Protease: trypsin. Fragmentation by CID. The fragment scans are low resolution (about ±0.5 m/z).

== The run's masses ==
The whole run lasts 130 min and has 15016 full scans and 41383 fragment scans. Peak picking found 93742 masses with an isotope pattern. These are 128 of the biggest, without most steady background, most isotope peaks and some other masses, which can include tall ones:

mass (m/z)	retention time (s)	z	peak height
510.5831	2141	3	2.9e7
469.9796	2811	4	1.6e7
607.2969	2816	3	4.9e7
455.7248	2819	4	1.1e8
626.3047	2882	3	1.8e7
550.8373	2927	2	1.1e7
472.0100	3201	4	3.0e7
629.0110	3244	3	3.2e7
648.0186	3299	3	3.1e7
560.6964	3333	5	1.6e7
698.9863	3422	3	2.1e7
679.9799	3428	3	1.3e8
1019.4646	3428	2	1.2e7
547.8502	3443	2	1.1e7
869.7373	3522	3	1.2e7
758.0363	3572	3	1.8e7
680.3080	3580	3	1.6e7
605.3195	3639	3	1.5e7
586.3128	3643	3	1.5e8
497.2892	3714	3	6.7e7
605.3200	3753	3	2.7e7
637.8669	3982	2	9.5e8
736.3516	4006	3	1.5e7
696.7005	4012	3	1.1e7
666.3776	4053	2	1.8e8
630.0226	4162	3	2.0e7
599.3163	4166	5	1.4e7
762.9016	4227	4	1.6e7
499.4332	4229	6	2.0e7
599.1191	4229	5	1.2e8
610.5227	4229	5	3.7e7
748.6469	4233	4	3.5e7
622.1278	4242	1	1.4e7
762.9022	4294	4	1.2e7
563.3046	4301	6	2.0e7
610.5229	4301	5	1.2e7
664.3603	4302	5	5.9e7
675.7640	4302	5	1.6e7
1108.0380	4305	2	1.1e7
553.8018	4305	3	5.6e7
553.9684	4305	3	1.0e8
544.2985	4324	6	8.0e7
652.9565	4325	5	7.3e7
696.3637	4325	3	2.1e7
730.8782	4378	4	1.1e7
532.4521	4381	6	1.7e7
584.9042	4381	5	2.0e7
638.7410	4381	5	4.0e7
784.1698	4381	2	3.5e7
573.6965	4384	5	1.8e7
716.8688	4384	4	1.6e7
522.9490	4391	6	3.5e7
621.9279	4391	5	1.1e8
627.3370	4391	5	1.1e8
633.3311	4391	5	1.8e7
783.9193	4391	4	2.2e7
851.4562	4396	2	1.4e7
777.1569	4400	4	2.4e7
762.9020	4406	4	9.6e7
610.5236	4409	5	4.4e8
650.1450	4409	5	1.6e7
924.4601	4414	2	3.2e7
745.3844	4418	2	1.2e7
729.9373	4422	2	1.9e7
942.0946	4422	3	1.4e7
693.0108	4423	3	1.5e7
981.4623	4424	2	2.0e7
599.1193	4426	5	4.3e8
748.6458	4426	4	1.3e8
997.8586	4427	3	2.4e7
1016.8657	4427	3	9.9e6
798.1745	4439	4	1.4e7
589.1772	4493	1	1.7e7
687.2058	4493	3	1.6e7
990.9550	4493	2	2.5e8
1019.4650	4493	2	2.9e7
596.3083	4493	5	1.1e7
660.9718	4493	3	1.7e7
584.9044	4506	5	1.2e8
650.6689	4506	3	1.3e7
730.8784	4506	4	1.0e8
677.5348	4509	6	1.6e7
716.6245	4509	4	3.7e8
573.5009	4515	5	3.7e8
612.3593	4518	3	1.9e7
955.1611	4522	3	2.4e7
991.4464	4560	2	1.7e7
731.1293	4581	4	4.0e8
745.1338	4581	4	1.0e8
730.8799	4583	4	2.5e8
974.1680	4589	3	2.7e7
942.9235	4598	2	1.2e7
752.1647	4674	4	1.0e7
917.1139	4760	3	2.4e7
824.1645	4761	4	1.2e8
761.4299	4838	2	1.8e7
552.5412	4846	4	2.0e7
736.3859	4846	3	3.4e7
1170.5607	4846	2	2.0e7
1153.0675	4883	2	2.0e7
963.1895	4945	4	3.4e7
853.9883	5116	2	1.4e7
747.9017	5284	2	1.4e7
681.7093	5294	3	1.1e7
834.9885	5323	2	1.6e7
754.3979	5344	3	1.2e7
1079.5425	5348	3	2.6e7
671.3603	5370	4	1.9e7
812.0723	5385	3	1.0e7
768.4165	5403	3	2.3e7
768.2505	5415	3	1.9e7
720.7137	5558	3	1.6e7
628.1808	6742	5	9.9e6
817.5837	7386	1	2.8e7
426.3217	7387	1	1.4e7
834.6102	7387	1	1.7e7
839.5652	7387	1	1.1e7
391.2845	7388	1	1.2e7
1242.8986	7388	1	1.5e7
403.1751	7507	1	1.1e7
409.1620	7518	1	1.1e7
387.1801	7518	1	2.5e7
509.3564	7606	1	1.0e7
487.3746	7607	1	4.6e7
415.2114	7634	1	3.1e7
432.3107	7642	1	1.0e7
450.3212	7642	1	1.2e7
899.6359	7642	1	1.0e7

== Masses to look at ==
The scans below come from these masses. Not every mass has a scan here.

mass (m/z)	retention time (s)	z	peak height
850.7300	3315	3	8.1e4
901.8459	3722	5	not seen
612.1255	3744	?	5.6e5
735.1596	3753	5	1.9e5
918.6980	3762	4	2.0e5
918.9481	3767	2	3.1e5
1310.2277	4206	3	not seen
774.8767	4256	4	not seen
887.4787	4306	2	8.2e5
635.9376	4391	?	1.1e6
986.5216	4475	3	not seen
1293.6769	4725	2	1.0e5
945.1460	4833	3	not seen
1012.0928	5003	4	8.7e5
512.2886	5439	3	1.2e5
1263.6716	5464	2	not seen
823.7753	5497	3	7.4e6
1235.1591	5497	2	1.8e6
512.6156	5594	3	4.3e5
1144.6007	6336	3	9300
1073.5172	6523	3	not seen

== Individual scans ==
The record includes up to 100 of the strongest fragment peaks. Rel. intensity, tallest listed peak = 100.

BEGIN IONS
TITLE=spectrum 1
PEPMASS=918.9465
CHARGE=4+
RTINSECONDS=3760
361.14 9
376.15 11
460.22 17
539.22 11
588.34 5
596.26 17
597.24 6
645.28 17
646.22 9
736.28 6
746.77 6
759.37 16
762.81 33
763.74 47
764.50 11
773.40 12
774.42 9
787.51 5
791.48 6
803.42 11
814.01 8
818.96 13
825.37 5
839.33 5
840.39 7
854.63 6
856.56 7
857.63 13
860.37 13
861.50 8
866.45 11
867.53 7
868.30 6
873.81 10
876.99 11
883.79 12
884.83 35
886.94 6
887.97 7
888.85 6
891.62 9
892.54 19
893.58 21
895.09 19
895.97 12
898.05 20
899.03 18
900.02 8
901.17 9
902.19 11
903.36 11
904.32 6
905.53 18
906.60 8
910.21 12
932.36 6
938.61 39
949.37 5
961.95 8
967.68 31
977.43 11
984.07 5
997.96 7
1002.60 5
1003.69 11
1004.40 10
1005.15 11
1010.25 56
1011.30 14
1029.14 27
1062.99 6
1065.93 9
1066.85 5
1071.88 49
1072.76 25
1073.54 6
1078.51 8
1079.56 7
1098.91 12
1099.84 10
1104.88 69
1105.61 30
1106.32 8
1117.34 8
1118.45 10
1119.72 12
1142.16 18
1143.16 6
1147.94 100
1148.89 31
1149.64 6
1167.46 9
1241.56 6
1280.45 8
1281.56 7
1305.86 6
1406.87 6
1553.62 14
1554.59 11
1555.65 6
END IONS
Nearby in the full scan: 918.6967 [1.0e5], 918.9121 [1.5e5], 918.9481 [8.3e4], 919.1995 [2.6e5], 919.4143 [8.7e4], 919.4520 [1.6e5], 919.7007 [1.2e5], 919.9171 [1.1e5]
Suggested sequence: KPLN(deam)FHNLPEHVDQLLQVDSEDNESQGQVEGR (unlikely, 35%) / KPLNFHN(deam)LPEHVDQLLQVDSEDNESQGQVEGR (unlikely, 35%) / KPLNFHNLPEHVDQLLQVDSEDNESQGQVEGR at M+1 (unlikely, 15%)
Annotated peaks, taking the likeliest candidate:
- y3, 361.14
- y4, 460.22
- y5, 588.34
- b10 2+, 596.26
- y6, 645.28
- y6 isotope, 646.22
- y7, 773.40
- b22 3+, 857.63
- y8, 860.37
- y8 isotope, 861.50
- b15 2+, 892.54
- b24 3+, 938.61
- b25 3+, 967.68
- b26 3+, 1010.25
- y19 2+, 1065.93
- b28 3+, 1071.88
- b29 3+, 1104.88
- b30 3+, 1147.94
- y22 2+, 1241.56

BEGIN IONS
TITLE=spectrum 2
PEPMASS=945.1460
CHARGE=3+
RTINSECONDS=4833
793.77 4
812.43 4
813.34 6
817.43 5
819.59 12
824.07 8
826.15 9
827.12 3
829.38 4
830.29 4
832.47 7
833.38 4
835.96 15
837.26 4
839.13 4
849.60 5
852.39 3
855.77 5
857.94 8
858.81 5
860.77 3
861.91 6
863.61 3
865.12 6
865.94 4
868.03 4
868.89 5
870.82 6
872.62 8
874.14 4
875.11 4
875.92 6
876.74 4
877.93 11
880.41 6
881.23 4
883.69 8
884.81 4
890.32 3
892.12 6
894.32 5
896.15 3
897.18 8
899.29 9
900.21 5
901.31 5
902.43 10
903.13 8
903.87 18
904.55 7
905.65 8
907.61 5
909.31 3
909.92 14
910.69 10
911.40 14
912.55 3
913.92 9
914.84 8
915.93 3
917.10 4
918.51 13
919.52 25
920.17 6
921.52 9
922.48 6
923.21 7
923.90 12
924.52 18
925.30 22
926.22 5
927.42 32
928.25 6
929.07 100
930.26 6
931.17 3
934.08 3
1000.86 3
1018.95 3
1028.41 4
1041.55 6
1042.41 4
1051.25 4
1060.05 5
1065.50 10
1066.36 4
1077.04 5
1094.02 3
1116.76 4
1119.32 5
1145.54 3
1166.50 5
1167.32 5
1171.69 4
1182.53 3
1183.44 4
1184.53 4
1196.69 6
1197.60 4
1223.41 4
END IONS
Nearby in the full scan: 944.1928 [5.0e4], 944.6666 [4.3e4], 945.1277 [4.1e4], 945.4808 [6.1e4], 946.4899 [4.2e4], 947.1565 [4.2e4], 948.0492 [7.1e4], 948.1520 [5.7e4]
Suggested sequence: unassigned

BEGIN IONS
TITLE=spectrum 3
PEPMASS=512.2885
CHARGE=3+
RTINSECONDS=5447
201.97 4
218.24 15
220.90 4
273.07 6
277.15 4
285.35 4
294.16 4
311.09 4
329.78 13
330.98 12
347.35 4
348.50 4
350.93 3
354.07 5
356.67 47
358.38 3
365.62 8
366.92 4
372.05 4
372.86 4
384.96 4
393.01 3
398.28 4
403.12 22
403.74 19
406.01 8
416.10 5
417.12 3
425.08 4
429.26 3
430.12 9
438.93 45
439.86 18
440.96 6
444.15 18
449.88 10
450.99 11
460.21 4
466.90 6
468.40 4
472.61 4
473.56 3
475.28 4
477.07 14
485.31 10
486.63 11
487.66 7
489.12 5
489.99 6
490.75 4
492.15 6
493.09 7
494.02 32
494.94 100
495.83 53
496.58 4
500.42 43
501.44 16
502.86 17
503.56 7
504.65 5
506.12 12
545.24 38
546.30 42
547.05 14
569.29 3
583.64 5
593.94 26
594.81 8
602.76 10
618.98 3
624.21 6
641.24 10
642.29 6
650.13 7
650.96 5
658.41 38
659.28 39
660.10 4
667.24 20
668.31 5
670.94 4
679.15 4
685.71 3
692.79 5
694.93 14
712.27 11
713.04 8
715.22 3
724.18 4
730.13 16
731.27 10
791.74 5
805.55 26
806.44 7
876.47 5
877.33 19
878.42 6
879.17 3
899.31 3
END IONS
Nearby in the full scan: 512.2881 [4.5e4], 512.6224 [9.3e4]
Suggested sequence: SNGADLTAFLTLLAK (confident, 99%)
Annotated peaks:
- b2, 201.97
- y2, 218.24
- b8-H2O 2+, 356.67
- y7 2+, 403.12
- y8 2+, 438.93
- y4, 444.15
- y5, 545.24
- b11 2+ or y10 2+, 546.30
- b12-H2O 2+, 593.94
- b12 2+, 602.76
- b7-H2O or y6-NH3, 641.24
- y6, 658.41
- b7 or b13 2+, 659.28
- y13 2+, 667.24
- b14 2+, 694.93
- b8-H2O, 712.27
- b8, 730.13
- y7, 805.55
- y7 isotope, 806.44
- y8, 876.47
- b9, 877.33
- b9 isotope, 878.42

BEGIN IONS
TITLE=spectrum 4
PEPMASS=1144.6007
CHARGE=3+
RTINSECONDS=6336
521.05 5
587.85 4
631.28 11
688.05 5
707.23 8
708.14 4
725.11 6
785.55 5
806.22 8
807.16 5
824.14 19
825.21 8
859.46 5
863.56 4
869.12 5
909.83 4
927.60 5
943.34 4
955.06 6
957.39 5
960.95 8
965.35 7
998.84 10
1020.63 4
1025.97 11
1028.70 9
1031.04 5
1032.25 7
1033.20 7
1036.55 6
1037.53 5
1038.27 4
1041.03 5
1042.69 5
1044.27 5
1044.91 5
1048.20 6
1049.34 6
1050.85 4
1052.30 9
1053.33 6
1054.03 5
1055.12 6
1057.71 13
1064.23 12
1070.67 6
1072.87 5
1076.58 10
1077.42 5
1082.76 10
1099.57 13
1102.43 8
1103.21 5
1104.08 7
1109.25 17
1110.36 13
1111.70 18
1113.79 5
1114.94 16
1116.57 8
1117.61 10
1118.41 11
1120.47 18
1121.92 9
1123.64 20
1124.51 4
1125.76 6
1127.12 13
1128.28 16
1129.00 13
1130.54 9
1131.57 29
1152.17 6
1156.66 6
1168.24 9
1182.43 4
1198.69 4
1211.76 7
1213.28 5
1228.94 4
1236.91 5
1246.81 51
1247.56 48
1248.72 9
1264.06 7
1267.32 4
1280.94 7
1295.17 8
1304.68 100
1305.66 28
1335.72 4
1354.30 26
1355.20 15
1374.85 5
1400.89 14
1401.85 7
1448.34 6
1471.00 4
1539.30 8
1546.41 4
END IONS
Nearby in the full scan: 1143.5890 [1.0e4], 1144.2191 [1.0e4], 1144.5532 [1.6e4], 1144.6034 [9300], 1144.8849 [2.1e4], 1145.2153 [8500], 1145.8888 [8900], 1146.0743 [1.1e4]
Suggested sequence: no peptide assigned

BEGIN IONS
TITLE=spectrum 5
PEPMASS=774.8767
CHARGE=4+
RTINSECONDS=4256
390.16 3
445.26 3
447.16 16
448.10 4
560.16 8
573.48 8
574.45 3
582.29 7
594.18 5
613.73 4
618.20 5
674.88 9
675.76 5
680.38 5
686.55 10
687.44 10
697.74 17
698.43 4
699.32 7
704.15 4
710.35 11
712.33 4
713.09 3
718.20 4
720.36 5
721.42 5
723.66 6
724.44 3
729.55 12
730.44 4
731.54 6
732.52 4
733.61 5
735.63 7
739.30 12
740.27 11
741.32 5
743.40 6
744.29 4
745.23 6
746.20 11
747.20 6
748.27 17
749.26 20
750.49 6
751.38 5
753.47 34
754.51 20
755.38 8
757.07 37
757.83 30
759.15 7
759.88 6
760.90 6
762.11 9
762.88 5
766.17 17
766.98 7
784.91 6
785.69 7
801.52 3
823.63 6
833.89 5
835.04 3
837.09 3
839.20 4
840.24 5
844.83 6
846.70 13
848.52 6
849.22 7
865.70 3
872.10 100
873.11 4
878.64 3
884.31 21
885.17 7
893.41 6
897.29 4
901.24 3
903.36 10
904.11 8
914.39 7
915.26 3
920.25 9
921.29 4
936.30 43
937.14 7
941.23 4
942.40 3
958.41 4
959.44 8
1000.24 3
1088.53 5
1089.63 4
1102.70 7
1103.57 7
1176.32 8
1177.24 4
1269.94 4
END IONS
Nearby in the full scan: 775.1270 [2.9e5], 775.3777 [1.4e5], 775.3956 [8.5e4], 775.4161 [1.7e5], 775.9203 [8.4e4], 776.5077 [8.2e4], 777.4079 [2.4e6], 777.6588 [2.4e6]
Suggested sequence: (cam)-NWIQYKEGFGHLSPTGTTEFWLGNEK (possible, 60%)
Annotated peaks:
- y3, 390.16
- y4, 447.16
- y4 isotope, 448.10
- y5, 560.16
- y6, 746.20
- y6 isotope, 747.20
- b5, 762.11
- b12 2+, 766.17
- b22 3+, 884.31
- y7, 893.41
- b23 3+, 903.36

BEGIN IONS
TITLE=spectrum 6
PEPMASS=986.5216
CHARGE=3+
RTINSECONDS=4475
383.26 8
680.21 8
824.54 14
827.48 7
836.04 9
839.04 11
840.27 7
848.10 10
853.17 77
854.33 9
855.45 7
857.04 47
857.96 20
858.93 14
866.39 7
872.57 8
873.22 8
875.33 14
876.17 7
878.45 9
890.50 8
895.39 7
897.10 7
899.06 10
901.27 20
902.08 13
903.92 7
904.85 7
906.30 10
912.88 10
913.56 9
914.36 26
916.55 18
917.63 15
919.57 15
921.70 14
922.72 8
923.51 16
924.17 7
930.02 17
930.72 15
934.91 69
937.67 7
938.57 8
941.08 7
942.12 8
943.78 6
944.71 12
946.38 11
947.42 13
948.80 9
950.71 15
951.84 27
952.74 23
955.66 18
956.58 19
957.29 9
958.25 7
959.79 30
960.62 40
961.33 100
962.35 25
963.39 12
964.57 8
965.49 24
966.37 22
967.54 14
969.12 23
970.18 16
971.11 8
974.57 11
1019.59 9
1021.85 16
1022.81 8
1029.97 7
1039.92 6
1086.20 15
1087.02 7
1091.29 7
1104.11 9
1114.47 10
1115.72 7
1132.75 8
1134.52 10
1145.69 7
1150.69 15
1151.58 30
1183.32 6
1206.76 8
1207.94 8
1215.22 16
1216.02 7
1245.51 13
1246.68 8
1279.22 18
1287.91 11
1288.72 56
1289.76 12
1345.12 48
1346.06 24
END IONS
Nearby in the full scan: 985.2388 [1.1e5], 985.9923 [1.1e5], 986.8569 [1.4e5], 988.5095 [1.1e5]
Suggested sequence: (cam)-VLIFQEESEIPASVFVKEPVPSAAEGK (unlikely, 35%)
Annotated peaks:
- b3, 383.26
- y13 2+, 680.21
- y17 2+, 857.04
- y18 2+, 913.56
- b7, 916.55
- b16 2+, 923.51
- y26 3+, 934.91
- y20 2+, 1021.85
- y21 2+, 1086.20
- b9-H2O, 1114.47
- b10, 1245.51
- b10 isotope, 1246.68
- y25 2+, 1345.12

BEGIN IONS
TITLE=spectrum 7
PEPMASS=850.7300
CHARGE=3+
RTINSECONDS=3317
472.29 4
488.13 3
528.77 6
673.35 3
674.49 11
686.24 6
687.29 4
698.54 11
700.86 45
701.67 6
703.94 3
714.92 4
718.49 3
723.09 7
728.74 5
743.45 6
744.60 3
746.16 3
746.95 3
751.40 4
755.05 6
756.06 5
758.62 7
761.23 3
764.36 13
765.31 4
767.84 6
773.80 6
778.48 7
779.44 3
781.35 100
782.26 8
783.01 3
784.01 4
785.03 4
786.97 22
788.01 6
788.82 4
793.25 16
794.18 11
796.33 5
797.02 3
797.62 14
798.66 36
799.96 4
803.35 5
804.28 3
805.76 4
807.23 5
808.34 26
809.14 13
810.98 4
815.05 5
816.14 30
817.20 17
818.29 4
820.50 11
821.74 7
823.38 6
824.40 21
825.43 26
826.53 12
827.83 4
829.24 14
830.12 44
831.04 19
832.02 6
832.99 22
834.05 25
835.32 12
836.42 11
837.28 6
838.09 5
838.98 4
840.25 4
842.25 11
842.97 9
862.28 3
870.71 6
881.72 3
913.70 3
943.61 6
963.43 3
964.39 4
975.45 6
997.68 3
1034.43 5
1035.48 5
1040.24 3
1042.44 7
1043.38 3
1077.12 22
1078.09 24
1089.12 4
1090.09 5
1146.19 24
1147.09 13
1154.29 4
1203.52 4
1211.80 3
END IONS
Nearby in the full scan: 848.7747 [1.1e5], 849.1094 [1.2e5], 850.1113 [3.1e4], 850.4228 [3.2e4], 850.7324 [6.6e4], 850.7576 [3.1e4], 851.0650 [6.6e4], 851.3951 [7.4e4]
Suggested sequence: RVSETLQEVYSSDWDGH(cam)EDLK (unlikely, 15%) / RVSETLQEVYSSDWD(cam)GHEDLK (unlikely, 10%) / RVSETLQEVYSSDWDGHED(cam)LK (unlikely, 5%)
Annotated peaks, taking the likeliest candidate:
- y5, 698.54
- y20 3+, 798.66
- b8, 943.61
- b19 2+, 1146.19

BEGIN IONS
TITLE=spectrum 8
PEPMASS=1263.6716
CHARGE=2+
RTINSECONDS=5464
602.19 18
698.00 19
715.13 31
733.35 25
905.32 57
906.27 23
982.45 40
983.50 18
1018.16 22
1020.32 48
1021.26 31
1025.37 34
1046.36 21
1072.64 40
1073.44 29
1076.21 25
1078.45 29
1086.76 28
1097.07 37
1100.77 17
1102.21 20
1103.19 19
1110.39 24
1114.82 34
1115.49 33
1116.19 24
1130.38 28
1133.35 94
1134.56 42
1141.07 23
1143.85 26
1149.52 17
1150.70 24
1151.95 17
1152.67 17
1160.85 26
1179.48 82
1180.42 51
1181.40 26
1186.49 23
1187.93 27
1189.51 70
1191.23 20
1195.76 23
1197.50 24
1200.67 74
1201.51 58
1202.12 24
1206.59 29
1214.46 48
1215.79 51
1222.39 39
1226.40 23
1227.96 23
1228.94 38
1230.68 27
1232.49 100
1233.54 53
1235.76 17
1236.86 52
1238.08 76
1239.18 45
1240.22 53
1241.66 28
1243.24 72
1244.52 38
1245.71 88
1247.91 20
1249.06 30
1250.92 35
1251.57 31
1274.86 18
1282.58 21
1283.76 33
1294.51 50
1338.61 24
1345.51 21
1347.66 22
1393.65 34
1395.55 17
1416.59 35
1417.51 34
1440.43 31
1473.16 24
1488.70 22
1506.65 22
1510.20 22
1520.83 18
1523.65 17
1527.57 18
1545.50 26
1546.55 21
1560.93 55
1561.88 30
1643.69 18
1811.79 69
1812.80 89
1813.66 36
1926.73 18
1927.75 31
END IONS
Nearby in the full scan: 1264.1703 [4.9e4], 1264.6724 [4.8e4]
Suggested sequence: GVAALTSDPAVQAIVLDTASD(cam)VLDK (unlikely, 35%) / GVAALTSDPAVQAIVLDTASDVLD(cam)K (unlikely, 30%)
Annotated peaks, taking the likeliest candidate:
- b8, 715.13
- y6, 733.35
- y8, 905.32
- y8 isotope, 906.27
- b11, 982.45
- b11 isotope, 983.50
- y9, 1020.32
- y9 isotope, 1021.26
- b12, 1110.39
- y10, 1133.35
- y11, 1232.49
- y11 isotope, 1233.54
- b14, 1294.51
- y12, 1345.51
- b15, 1393.65
- y13, 1416.59
- y13 isotope, 1417.51
- b16-H2O, 1488.70
- b16, 1506.65
- y15, 1643.69
- y17, 1811.79
- y17 isotope, 1812.80
- y18, 1926.73

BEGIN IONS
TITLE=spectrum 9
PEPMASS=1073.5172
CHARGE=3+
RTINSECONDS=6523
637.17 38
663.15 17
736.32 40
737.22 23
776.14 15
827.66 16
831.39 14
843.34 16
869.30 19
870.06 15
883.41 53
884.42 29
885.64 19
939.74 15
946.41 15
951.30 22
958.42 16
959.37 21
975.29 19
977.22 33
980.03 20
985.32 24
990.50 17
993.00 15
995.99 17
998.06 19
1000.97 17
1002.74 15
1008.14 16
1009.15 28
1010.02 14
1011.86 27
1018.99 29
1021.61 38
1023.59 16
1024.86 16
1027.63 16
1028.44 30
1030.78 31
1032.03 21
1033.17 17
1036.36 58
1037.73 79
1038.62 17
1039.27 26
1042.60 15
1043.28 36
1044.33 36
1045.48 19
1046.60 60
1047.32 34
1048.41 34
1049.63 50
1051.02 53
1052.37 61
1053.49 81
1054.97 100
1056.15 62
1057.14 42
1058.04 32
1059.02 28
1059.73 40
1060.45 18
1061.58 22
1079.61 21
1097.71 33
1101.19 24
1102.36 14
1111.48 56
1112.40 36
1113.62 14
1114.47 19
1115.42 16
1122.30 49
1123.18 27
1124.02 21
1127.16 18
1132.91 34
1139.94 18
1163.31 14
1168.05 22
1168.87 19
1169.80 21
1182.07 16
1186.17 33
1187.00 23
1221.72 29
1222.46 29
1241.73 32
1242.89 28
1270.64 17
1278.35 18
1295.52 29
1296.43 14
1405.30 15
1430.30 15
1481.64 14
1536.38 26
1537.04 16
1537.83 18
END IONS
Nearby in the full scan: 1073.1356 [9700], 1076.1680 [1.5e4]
Suggested sequence: SEMESVLAQLDNYGQQELADLFVNYNVK at M+1 (probable, 85%)
Annotated peaks:
- y5, 637.17
- b6, 663.15
- y6, 736.32
- y6 isotope, 737.22
- b7, 776.14
- y15 2+, 869.30
- y7, 883.41
- y7 isotope, 884.42
- b9, 975.29
- y17 2+, 1008.14
- y9, 1111.48
- y9 isotope, 1112.40
- y19 2+, 1122.30
- b21 2+, 1168.05
- y20 2+, 1186.17
- y21 2+, 1221.72
- b22 2+, 1241.73
- y22 2+, 1278.35
- y11, 1295.52
- y11 isotope, 1296.43
- b27 2+, 1536.38

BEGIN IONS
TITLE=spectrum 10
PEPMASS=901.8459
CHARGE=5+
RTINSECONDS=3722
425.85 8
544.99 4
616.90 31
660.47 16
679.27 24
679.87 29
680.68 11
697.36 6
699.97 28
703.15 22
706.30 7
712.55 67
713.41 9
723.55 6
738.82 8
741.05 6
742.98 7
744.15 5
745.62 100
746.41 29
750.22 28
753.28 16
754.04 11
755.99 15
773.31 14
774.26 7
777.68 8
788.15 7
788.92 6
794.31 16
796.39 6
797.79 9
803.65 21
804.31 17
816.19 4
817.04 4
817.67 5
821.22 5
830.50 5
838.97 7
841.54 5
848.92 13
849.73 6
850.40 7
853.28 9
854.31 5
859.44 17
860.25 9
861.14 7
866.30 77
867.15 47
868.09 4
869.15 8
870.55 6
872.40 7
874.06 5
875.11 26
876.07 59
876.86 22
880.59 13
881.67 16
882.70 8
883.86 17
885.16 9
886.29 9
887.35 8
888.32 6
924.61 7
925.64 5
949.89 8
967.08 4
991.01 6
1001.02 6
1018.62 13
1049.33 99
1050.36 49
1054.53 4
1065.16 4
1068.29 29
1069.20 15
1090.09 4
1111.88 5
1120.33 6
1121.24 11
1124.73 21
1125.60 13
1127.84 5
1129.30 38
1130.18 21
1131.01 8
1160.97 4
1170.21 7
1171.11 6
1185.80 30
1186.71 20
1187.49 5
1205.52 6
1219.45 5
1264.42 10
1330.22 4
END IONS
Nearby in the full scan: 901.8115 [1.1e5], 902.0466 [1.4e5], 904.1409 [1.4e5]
Suggested sequence: VERRPPDAGGC(cam)LHADTDMGVLC(cam)PTGC(cam)TLQQTLLNQERPIK at M+1 (probable, 85%)
Annotated peaks:
- b20 3+, 712.55
- b22 3+, 803.65
- b7, 850.40
- b19 2+ or b10-NH3, 1018.62
- y18 2+, 1049.33
- b20 2+, 1068.29
- b21 2+, 1124.73
- y19 2+, 1129.30
- y20 2+, 1185.80

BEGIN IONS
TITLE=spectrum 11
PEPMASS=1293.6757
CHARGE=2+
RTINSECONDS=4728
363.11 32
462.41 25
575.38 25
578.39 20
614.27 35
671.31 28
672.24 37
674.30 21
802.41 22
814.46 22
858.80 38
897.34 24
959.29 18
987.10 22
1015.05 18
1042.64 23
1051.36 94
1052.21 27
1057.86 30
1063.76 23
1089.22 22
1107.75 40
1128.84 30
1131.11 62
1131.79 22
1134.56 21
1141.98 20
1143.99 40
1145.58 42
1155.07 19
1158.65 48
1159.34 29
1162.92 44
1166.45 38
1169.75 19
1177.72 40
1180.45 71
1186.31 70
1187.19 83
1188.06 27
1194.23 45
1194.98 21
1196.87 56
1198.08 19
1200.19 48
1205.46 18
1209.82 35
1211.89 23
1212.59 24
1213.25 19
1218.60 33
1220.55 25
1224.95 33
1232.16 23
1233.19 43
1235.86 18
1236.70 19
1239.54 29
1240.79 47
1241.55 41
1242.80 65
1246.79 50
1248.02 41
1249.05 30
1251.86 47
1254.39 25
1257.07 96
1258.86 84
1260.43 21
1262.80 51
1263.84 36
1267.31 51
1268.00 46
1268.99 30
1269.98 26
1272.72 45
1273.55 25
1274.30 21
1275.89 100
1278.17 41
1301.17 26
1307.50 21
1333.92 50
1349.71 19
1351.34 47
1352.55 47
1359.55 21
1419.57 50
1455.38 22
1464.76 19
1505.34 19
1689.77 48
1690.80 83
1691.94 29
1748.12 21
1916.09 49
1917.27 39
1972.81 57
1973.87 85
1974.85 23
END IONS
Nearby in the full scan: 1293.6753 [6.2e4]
Suggested sequence: not identified

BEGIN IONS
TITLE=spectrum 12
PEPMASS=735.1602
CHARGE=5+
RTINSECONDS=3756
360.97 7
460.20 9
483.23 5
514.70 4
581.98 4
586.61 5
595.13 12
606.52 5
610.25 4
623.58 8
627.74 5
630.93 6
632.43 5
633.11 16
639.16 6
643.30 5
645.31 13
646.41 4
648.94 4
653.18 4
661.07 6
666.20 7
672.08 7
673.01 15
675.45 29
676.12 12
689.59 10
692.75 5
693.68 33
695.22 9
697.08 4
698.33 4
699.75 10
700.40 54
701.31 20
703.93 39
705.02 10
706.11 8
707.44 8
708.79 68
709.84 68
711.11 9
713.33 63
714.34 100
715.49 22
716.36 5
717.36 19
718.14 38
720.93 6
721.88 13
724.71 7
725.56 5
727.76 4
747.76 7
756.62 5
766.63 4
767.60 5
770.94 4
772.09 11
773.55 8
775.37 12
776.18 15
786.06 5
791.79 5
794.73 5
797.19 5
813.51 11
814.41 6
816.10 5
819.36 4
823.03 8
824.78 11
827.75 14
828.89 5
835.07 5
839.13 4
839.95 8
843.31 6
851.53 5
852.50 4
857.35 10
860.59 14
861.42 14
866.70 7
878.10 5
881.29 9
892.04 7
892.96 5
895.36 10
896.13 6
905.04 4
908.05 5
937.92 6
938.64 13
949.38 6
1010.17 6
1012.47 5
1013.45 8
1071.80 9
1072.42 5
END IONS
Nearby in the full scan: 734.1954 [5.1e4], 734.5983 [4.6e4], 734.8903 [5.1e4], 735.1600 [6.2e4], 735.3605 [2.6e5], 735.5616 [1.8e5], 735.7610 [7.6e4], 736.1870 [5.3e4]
Suggested sequence: KPLNFHNLPEHVDQLLQVDSEDNESQGQVEGR (confident, 98%)
Annotated peaks:
- y4, 460.20
- y6, 645.31
- y6 isotope, 646.41
- b18 3+, 708.79
- b12 2+, 714.34
- y13 2+, 718.14
- y7, 773.55
- y14 2+, 775.37
- b7, 851.53
- b22 3+, 857.35
- y8, 860.59
- b23 3+, 895.36
- b28 3+, 1071.80

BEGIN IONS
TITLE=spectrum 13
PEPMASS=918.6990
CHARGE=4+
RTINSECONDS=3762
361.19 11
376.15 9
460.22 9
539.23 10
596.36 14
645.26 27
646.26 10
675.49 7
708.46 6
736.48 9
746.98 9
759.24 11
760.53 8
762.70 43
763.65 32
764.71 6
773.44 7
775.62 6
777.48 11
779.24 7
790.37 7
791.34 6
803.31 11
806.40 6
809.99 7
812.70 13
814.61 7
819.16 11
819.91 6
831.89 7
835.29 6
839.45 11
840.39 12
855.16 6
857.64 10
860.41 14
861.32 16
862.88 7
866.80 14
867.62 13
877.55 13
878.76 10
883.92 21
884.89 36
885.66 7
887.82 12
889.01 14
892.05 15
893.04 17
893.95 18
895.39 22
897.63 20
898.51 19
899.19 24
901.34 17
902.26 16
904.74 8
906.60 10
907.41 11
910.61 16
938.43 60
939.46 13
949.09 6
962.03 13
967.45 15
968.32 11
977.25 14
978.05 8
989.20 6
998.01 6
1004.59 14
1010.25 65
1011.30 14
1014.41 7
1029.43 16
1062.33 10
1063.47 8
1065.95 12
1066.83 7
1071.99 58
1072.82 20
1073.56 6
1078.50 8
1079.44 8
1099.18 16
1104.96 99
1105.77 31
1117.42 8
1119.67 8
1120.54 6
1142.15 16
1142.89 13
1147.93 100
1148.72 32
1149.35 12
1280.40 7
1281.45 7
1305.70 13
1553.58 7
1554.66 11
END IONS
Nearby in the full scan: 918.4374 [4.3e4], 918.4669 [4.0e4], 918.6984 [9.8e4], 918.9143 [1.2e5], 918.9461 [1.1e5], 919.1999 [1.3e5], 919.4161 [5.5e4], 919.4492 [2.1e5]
The same neutral mass as scan 12, at another charge and at about the same time. Shared peaks include that scan's b23 3+, b28 3+, y4, y6, y7 and y8.
Suggested sequence: KPLNFHNLPEHVDQLLQVDSEDNESQGQVEGR (confident, 98%)
Annotated peaks:
- y3, 361.19
- y4, 460.22
- y6, 645.26
- y6 isotope, 646.26
- b19 3+, 746.98
- y7, 773.44
- y8, 860.41
- y16 2+, 889.01
- b15 2+, 892.05
- b23 3+, 895.39
- b24 3+, 938.43
- b25 3+, 967.45
- b26 3+, 1010.25
- b18 2+, 1062.33
- b28 3+, 1071.99
- b29 3+, 1104.96
- b19 2+, 1119.67
- b30 3+, 1147.93

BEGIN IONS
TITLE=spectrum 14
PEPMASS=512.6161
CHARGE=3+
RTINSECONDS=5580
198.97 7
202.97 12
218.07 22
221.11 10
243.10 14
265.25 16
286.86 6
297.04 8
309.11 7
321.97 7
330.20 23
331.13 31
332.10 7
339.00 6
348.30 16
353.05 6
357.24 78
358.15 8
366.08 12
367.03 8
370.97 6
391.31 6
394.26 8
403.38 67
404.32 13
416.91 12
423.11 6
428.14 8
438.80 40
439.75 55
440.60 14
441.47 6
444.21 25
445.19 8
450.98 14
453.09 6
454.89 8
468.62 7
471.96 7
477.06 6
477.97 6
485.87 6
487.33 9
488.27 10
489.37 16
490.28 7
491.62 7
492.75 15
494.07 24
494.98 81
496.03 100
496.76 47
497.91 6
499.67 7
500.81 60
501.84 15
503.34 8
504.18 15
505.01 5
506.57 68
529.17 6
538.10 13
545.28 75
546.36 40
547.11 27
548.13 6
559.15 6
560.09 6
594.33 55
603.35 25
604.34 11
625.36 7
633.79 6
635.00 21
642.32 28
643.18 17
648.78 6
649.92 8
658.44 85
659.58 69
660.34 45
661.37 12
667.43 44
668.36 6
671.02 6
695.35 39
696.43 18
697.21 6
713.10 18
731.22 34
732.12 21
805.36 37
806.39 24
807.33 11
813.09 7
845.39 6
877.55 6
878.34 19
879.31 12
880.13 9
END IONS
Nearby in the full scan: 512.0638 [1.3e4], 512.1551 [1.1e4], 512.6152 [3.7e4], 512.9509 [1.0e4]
Against scan 3, this peptide measures about 0.98 Da heavier. Recurring here: scan 3's y2, y4, y5, y6, y7, y7 2+, y8 2+ and y13 2+.
Suggested sequence: SN(deam)GADLTAFLTLLAK (likely, 80%)
Annotated peaks:
- b2, 202.97
- y2, 218.07
- y3, 331.13
- b8-H2O 2+, 357.24
- b8 2+, 366.08
- y7 2+, 403.38
- y8 2+, 438.80
- b9 2+, 439.75
- y4, 444.21
- y4 isotope, 445.19
- b10-H2O 2+, 487.33
- y9 2+, 489.37
- b10 2+, 496.03
- parent-H2O 3+, 506.57
- y5, 545.28
- b6, 559.15
- b12-H2O 2+ or y11-H2O 2+, 594.33
- b12 2+ or y11 2+, 603.35
- y6, 658.44
- y13 2+, 667.43
- b14 2+, 695.35
- b8, 731.22
- y7, 805.36
- y7 isotope, 806.39
- b9, 878.34
- b9 isotope, 879.31

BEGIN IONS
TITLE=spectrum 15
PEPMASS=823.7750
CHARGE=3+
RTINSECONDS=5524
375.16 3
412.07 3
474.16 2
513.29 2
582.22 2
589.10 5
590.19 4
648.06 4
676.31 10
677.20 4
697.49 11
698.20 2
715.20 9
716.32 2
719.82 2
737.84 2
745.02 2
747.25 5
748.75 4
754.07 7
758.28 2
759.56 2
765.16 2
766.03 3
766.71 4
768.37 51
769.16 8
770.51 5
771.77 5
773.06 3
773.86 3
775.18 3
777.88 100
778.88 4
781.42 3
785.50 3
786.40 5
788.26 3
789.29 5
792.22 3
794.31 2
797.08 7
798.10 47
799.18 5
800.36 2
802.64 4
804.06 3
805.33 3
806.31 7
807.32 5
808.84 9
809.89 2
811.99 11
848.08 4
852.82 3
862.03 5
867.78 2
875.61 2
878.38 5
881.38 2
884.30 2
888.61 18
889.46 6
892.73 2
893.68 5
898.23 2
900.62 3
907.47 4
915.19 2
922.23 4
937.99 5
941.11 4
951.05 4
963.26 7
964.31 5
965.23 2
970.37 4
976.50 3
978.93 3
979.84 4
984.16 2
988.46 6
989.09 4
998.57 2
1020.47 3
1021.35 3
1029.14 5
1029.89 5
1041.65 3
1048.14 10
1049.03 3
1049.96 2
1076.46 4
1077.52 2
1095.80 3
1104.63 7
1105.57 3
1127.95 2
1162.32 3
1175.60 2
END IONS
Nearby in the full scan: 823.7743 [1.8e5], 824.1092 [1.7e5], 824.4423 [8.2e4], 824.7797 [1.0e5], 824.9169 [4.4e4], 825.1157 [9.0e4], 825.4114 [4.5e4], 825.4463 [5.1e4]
Suggested sequence: GVAALTSDPAVQAIVLDTASDVLDK (probable, 90%)
Annotated peaks:
- y3, 375.16
- b5, 412.07
- y4, 474.16
- b6, 513.29
- y5, 589.10
- y6, 676.31
- y6 isotope, 677.20
- b15 2+, 697.49
- b8, 715.20
- b8 isotope, 716.32
- y7, 747.25
- b19-H2O 2+, 888.61
- y9, 963.26
- b22 2+, 1048.14
- y10, 1076.46
- y10 isotope, 1077.52

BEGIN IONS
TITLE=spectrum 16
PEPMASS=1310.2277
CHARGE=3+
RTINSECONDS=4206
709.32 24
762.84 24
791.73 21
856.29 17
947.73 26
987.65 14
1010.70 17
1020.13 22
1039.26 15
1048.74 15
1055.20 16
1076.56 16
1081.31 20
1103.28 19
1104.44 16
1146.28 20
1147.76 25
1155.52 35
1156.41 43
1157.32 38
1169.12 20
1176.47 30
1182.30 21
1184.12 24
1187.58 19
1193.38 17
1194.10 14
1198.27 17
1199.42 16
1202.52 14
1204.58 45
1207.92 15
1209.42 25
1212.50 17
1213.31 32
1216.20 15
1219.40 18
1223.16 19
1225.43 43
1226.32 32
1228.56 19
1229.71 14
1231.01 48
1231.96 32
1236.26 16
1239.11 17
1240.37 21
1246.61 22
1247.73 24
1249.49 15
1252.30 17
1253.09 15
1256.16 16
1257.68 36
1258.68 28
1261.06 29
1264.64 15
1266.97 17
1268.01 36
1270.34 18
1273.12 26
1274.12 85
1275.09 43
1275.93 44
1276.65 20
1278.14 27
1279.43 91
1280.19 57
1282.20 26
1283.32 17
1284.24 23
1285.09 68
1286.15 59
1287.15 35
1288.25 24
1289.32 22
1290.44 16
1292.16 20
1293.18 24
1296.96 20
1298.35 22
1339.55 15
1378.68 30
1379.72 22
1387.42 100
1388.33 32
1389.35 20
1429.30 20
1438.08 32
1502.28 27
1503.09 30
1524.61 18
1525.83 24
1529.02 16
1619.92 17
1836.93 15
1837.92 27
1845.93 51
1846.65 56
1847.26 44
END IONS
Suggested sequence: (cam)-GFGSFRFPSGNQGGAGPSQGSGGGTGGSVYTEDNDDDLYG (unlikely, 25%)
Annotated peaks:
- b6, 709.32
- b15 2+, 762.84
- b7, 856.29
- b19 2+, 947.73
- y9, 1055.20
- b23 2+, 1076.56
- b25 2+, 1155.52
- y10, 1156.41
- y10 isotope, 1157.32
- b26 2+, 1184.12
- b27 2+, 1212.50
- b28 2+, 1256.16
- b12, 1339.55
- b30 2+, 1387.42
- b31 2+, 1438.08
- b32 2+, 1502.28
- b15, 1524.61
- b38-H2O 2+, 1836.93
- b38 2+, 1845.93

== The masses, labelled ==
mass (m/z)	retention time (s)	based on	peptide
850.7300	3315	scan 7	RVSETLQEVYSSDWDGH(cam)EDLK (only a guess)
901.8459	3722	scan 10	VERRPPDAGGC(cam)LHADTDMGVLC(cam)PTGC(cam)TLQQTLLNQERPIK at M+1
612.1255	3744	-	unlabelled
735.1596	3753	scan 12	KPLNFHNLPEHVDQLLQVDSEDNESQGQVEGR
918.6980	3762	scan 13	KPLNFHNLPEHVDQLLQVDSEDNESQGQVEGR
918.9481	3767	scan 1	KPLN(deam)FHNLPEHVDQLLQVDSEDNESQGQVEGR (modification uncertain)
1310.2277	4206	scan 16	(cam)-GFGSFRFPSGNQGGAGPSQGSGGGTGGSVYTEDNDDDLYG (only a guess)
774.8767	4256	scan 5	(cam)-NWIQYKEGFGHLSPTGTTEFWLGNEK (uncertain)
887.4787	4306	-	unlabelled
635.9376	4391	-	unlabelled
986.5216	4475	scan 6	(cam)-VLIFQEESEIPASVFVKEPVPSAAEGK (only a guess)
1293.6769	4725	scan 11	unlabelled
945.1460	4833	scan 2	unlabelled
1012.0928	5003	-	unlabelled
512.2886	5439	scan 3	SNGADLTAFLTLLAK
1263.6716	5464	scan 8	GVAALTSDPAVQAIVLDTASD(cam)VLDK (only a guess)
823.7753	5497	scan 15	GVAALTSDPAVQAIVLDTASDVLDK
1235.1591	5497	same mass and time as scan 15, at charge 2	GVAALTSDPAVQAIVLDTASDVLDK
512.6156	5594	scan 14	SN(deam)GADLTAFLTLLAK (uncertain)
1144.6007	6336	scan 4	unlabelled
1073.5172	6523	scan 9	SEMESVLAQLDNYGQQELADLFVNYNVK at M+1